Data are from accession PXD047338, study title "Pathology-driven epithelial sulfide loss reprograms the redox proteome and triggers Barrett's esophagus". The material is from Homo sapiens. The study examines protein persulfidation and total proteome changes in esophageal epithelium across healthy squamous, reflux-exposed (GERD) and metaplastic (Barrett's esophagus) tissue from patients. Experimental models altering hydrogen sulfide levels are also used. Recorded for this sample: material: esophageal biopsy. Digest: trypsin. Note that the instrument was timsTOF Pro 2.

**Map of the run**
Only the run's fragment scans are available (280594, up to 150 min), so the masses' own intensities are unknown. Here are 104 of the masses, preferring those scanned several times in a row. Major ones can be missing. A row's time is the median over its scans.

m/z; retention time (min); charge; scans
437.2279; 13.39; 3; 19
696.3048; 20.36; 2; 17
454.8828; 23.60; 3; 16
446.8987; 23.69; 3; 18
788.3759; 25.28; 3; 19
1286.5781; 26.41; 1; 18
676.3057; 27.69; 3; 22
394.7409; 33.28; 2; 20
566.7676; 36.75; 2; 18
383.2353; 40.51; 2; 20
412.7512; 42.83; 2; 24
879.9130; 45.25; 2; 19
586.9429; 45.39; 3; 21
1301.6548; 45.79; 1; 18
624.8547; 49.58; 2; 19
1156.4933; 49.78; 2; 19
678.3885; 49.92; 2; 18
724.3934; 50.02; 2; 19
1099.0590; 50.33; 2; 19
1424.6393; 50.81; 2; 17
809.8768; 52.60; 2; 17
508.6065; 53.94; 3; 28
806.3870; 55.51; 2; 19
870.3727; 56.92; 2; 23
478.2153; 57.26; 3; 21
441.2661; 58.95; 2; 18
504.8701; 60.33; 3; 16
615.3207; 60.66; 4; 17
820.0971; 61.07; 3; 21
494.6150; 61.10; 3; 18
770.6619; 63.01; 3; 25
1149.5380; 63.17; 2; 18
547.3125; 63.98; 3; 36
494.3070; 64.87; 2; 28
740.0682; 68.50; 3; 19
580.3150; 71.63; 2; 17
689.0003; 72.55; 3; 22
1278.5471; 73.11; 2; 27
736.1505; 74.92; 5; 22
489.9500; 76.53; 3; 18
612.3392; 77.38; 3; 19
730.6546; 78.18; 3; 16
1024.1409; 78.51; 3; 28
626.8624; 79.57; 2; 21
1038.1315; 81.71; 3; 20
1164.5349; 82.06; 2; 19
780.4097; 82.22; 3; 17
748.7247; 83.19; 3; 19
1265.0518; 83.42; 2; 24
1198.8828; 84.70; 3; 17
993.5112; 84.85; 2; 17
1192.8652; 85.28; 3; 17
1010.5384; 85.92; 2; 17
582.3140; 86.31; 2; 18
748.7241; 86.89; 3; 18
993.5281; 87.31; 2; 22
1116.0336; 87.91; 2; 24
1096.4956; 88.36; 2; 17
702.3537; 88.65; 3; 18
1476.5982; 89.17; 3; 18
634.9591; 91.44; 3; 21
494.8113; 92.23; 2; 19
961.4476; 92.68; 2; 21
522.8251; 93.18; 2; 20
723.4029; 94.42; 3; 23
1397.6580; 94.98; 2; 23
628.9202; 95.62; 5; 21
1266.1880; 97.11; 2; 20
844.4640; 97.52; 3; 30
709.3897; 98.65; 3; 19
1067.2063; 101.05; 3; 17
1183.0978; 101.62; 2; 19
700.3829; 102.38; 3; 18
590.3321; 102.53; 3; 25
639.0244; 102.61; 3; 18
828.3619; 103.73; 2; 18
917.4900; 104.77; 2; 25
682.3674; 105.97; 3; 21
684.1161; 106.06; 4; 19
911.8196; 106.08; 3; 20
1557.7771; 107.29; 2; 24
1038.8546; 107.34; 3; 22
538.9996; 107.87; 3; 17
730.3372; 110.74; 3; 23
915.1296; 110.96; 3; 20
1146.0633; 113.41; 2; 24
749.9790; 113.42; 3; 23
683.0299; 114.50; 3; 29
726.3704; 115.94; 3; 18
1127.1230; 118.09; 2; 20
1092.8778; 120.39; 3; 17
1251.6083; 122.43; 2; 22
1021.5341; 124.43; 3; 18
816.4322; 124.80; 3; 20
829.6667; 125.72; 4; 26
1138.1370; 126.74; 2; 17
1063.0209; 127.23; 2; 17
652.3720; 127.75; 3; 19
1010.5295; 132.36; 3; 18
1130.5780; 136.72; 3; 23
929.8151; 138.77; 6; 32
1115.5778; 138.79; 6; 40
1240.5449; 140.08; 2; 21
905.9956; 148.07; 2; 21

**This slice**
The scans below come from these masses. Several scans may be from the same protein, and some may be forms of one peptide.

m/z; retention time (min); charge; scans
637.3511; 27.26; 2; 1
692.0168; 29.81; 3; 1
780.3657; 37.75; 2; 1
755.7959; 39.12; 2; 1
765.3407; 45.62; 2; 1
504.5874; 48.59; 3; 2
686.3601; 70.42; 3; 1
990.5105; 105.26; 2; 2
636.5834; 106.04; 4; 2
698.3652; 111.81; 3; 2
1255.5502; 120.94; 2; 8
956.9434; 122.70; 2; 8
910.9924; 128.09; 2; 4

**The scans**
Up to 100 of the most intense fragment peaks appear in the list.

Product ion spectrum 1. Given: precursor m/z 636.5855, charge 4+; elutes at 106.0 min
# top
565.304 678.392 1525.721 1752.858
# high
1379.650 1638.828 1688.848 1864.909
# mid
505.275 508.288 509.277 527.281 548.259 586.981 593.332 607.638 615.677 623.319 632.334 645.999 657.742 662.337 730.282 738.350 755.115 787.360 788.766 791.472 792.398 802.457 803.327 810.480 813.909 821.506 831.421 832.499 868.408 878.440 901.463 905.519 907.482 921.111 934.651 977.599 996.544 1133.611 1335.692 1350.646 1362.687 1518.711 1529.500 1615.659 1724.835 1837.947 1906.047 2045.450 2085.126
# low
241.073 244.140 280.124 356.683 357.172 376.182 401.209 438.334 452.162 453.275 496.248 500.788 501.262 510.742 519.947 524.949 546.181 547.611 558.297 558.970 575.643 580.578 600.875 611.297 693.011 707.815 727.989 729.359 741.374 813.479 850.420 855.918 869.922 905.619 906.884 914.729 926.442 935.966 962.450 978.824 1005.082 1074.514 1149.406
Peptide matches:
- M[Oxidation]RDLRNPHPSSAFLNLIGFVSR	fairly high, 90%
From: Biliverdin reductase A (BLVRA, P53004)
Fragment ions:
ion	m/z
y5	565.304
b15	1752.858
y6	678.392
b13	1525.721
b14	1638.828
b15-CH4SO	1688.848
y8	905.519
y17-H2O	1837.947
y7	791.472
y4	508.288
b15-NH3++	868.408
parent-NH3++++	632.334
y2-H2O	244.140

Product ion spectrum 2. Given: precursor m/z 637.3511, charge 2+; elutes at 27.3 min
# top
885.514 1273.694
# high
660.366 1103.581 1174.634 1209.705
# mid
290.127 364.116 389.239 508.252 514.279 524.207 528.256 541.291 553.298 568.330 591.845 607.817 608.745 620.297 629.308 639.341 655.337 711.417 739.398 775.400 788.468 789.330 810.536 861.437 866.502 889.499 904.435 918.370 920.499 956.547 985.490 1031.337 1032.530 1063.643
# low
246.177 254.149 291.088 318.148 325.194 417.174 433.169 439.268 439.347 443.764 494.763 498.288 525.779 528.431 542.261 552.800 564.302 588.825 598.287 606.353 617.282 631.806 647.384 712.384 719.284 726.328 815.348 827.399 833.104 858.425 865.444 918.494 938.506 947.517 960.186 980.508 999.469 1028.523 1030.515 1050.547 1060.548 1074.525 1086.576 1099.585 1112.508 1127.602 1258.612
Peptide matches:
- VAM[Oxidation]APKPGPYVK	high, 99%
From: Adenylyl cyclase-associated protein 1 (CAP1, Q01518)
Fragment ions:
ion	m/z
parent	1273.694
y8	885.514
y6	660.366
y11	1174.634
y10	1103.581
y9	956.547
y7	788.468
y2	246.177
b3	318.148
b9	865.444
b7-CH4SO	647.384
b11++	564.302
b10	1028.523
y10-NH3	1086.576
b3-CH4SO	254.149
b11	1127.602

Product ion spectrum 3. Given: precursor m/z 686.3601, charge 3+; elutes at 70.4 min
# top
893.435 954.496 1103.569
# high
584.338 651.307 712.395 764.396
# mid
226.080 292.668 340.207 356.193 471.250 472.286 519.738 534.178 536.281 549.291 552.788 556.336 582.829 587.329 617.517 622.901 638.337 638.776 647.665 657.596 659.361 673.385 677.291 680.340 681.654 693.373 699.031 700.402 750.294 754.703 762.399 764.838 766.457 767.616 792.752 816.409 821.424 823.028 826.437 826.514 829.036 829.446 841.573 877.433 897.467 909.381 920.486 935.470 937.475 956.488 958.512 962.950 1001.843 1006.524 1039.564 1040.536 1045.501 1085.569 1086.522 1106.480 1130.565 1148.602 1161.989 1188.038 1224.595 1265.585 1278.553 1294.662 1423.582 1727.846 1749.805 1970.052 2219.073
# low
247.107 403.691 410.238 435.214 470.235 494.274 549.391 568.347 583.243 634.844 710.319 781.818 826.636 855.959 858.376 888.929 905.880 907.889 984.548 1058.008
Peptide matches:
- KVNELQNQPLELDTM[Oxidation]LR	high, 99%
From: Nesprin-2 (SYNE2, Q8WXH0)
Fragment ions:
ion	m/z
b8	954.496
y7	893.435
y9	1103.569
y6	764.396
y5	651.307
b6	712.395
b5	584.338
b8-NH3	937.475
b7	826.437
b4	471.250
y8	1006.524
y4	536.281
b10++	582.829
y9-H2O	1085.569
int LQN	356.193
b11-H2O++	638.337
y16-NH3++	956.488
y4-CH4SO	472.286
b5++	292.668

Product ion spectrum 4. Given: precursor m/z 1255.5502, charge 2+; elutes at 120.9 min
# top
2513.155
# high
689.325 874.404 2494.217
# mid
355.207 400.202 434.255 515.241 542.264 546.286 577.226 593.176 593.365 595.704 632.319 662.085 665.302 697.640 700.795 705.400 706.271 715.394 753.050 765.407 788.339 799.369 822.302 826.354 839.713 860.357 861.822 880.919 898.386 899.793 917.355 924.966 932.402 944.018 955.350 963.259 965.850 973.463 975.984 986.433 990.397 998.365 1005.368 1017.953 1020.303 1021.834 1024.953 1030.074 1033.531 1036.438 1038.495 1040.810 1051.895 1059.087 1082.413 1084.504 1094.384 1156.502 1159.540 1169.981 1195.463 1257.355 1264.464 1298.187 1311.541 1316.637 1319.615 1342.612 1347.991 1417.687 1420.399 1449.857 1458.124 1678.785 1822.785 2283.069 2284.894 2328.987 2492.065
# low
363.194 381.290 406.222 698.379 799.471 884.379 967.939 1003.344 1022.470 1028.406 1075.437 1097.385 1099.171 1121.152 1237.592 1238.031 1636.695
Peptide matches:
- M[Oxidation]TEAQEDGQSTSELIGQFGVGFY	fairly high, 90%
From: Endoplasmin (HSP90B1, P14625)
Fragment ions:
ion	m/z
y8	874.404
y6	689.325
b22	2328.987
b5	577.226
y5	542.264
b6	706.271
y13	1417.687
b12-NH3	1264.464
y12	1316.637
b15	1636.695

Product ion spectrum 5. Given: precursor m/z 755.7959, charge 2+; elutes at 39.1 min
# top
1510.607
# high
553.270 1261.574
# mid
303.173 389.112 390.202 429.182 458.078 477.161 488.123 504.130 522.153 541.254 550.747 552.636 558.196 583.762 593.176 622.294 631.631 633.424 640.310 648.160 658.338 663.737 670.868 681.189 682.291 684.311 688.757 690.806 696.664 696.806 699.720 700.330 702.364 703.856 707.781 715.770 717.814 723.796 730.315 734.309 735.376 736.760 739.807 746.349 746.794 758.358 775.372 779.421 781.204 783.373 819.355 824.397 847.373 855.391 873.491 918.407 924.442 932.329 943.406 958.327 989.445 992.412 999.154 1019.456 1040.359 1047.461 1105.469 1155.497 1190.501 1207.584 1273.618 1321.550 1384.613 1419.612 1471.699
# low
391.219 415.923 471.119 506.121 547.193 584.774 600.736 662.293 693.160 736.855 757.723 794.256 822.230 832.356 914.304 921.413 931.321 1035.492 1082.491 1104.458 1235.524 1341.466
Peptide matches:
- EM[Dioxidation]NDAAM[Oxidation]FYTNR	fairly high, 85%
From: Adenylyl cyclase-associated protein 1 (CAP1, Q01518)
Fragment ions:
ion	m/z
y4	553.270
y5	700.330
b4-H2O	504.130
y7	918.407
y8	989.445
y3	390.202
parent-CH4SO++	723.796
parent-H2O++	746.794
b5	593.176
y6-CH4SO	783.373
y6	847.373
b8	958.327
b4	522.153
b3-H2O	389.112
y9	1104.458

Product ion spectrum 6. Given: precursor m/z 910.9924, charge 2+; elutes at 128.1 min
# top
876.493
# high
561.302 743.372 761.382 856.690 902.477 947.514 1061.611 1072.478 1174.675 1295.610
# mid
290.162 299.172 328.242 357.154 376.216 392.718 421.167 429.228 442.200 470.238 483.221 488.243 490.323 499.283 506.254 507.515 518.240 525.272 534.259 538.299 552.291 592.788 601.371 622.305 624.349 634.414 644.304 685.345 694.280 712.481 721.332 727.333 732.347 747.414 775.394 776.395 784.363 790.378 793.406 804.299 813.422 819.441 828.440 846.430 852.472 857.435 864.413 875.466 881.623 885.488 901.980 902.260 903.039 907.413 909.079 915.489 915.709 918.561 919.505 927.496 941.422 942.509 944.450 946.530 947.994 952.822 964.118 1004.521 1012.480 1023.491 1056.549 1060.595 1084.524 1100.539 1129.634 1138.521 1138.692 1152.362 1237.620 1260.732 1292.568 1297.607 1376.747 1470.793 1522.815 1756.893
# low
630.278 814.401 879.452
Peptide matches:
- VQAFDSLLAGPVAEYLK	fairly high, 85%
From: Adenylyl cyclase-associated protein 1 (CAP1, Q01518)
Fragment ions:
ion	m/z
y8	876.493
b7	761.382
parent-NH3++	902.477
b7-H2O	743.372
y9	947.514
b8-NH3	857.435
b9-H2O	927.496
y10	1060.595
b3	299.172
y14	1522.815
y12	1260.732
parent-H2O++	901.980
b6-H2O	630.278

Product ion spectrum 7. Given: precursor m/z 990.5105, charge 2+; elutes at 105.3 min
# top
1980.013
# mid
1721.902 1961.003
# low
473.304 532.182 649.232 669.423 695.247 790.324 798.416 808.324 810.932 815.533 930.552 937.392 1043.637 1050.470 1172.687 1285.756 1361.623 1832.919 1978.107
Peptide matches:
- EEASDYLELDTIKNLVK	high, 99%
From: Endoplasmin (HSP90B1, P14625)
Fragment ions:
ion	m/z
y15	1721.902
y9	1043.637
y10	1172.687
b8	937.392
y11	1285.756
y8	930.552
b7-H2O	790.324
b7	808.324
y16-H2O	1832.919
b9	1050.470
b6	695.247
y7	815.533
b5	532.182
y4	473.304
b12-H2O	1361.623

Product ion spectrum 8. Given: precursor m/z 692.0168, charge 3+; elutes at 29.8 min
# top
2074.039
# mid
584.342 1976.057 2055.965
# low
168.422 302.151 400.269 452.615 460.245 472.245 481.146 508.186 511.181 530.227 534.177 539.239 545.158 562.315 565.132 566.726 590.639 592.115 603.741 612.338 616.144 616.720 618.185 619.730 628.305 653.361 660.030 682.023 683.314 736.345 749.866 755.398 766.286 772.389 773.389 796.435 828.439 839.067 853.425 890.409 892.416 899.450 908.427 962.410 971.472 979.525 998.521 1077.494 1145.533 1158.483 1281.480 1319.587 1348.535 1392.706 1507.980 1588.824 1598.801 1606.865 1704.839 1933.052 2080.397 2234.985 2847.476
Peptide matches:
- SGPKPFSAPKPQTS[Phospho]PSPKR	fairly high, 85%
From: Adenylyl cyclase-associated protein 1 (CAP1, Q01518)
Fragment ions:
ion	m/z
y5	584.342
b14-H3PO4	1392.706
y15	1704.839
y6-H3PO4	653.361
b10-H2O	979.525
y14-H3PO4++	755.398
y15-H3PO4	1606.865
b8	772.389
y9	1077.494
y3	400.269

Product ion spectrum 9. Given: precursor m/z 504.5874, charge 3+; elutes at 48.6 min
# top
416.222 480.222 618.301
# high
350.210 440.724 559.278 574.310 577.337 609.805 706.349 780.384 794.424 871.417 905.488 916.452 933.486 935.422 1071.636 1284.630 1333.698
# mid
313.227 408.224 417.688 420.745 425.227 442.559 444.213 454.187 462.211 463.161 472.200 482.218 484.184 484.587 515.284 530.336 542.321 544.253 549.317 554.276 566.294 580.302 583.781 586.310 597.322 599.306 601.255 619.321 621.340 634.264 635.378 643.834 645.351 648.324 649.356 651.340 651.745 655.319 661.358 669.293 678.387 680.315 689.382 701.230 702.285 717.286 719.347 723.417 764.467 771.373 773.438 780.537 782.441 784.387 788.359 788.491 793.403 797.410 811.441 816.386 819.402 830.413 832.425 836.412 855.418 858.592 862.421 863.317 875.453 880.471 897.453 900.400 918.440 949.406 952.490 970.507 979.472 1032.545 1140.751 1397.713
Peptide matches: no reliable match

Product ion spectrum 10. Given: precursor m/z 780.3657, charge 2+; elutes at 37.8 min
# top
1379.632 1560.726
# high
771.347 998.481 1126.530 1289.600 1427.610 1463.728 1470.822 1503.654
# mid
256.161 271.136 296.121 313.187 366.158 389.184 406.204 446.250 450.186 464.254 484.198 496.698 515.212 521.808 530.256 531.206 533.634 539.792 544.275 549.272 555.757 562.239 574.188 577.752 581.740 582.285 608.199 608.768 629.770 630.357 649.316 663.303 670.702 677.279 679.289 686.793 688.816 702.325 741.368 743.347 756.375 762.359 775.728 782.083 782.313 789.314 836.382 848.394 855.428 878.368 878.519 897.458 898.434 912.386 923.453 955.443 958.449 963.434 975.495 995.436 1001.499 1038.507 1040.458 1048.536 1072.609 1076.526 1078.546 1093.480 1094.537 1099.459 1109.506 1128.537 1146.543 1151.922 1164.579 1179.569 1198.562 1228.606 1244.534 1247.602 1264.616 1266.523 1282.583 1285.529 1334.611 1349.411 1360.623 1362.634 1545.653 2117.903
Peptide matches:
- AQAYQTGKDISTNY	high, 99%
From: Endoplasmin (HSP90B1, P14625)
Fragment ions:
ion	m/z
parent-H2O++	771.347
y9	998.481
y11	1289.600
y10	1126.530
y4	484.198
b6	663.303
b10	1076.526
b11-NH3	1146.543
b9	963.434
y12	1360.623
b3	271.136
b11++	582.285
y10-NH3	1109.506
b7-H2O	702.325
y2	296.121
b12	1264.616
b12-NH3	1247.602
a10	1048.536
b10-NH3++	530.256

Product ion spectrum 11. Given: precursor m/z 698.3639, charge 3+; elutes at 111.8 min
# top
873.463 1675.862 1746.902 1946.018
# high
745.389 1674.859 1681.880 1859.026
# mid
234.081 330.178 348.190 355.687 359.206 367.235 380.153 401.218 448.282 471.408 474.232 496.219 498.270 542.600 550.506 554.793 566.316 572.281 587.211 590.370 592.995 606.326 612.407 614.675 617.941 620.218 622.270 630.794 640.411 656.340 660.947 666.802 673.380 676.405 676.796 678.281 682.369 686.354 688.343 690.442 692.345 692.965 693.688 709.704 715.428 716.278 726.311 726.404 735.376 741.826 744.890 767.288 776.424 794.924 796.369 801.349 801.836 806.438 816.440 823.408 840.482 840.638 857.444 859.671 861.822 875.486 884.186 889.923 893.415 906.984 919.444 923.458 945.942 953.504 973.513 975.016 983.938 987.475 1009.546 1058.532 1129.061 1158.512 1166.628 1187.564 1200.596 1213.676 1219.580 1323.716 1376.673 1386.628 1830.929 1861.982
Peptide matches:
- FSLASVLRPLQEESIM[Oxidation]EK	fairly high, 90%
From: Nesprin-2 (SYNE2, Q8WXH0)
Fragment ions:
ion	m/z
y15++	873.463
y17	1946.018
y14	1674.859
b3-H2O	330.178
y10	1219.580
b4-H2O	401.218
b3	348.190
y9-CH4SO	1058.532
y11++	688.343
y17++	973.513
y8-H2O++	496.219
b12-H2O	1323.716
y12++	744.890

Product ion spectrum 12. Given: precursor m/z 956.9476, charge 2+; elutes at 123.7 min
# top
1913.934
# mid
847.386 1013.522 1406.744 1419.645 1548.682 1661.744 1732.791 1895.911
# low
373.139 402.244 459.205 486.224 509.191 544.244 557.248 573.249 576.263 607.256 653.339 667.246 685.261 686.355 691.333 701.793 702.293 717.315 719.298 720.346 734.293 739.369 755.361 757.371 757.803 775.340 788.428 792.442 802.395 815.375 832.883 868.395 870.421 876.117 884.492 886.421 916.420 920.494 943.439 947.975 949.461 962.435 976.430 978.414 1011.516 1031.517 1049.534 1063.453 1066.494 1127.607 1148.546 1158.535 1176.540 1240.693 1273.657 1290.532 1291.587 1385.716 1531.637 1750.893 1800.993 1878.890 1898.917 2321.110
Peptide matches:
- M[Dioxidation]ADDVVAIESEVKSMEK	very low, 25%
From: Nesprin-2 (SYNE2, Q8WXH0), if the peptide is right
Fragment ions:
ion	m/z
b13	1419.645
y16-NH3	1732.791
b8	847.386
b7	734.293
b9	976.430
b10	1063.453
y9	1066.494
b12	1291.587

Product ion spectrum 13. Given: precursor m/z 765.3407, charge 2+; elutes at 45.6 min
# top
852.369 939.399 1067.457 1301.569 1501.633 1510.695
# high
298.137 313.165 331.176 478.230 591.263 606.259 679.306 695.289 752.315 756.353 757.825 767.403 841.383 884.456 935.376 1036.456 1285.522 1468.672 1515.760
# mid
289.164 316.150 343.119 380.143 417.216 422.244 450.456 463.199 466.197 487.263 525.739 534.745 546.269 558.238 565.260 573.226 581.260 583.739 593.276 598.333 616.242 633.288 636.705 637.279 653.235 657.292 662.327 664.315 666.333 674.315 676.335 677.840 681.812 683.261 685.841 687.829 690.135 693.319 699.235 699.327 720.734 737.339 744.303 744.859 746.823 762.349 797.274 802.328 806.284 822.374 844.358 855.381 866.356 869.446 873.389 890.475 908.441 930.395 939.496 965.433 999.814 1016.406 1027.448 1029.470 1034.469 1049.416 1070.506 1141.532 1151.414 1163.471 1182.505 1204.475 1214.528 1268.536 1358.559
Peptide matches:
- EVSFQSTGESEW[Oxidation]K	medium, 75%
From: Complement component 1 Q subcomponent-binding protein, mitochondrial (C1QBP, Q07021), if the peptide is right
Fragment ions:
ion	m/z
y8	939.399
y11	1301.569
y9	1067.457
y7	852.369
y2-H2O	331.176
y3	478.230
b3-H2O	298.137
y10	1214.528
y4	565.260
b11-H2O	1163.471
b9	965.433
b3	316.150

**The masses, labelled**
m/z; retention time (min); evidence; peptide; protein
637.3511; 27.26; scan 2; VAM[Oxidation]APKPGPYVK; CAP1
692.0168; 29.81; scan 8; SGPKPFSAPKPQTS[Phospho]PSPKR; CAP1
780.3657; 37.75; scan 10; AQAYQTGKDISTNY; HSP90B1
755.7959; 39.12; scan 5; EM[Dioxidation]NDAAM[Oxidation]FYTNR; CAP1
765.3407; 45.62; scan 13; EVSFQSTGESEW[Oxidation]K (uncertain); C1QBP, if the peptide is right
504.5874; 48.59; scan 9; unknown; -
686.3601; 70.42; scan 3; KVNELQNQPLELDTM[Oxidation]LR; SYNE2
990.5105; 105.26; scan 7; EEASDYLELDTIKNLVK; HSP90B1
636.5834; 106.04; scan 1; M[Oxidation]RDLRNPHPSSAFLNLIGFVSR; BLVRA
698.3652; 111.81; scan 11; FSLASVLRPLQEESIM[Oxidation]EK; SYNE2
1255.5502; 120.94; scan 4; M[Oxidation]TEAQEDGQSTSELIGQFGVGFY; HSP90B1
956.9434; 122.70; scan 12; M[Dioxidation]ADDVVAIESEVKSMEK (only a guess); SYNE2, if the peptide is right
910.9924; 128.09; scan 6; VQAFDSLLAGPVAEYLK; CAP1

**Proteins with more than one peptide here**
- Scans 2, 5, 6 and 8: 4 peptides of Adenylyl cyclase-associated protein 1 (CAP1, Q01518). These scans cover residues 44-60, 144-167 and 295-313 of its 475 residues.
- Scans 3 and 11: 2 peptides of Nesprin-2 (SYNE2, Q8WXH0). These scans cover residues 1089-1106 and 2435-2451 of its 6885 residues. Scan 12 may belong here too.
- Scans 4, 7 and 10: 3 peptides of Endoplasmin (HSP90B1, P14625). These scans cover residues 178-200, 253-269 and 664-677 of its 803 residues.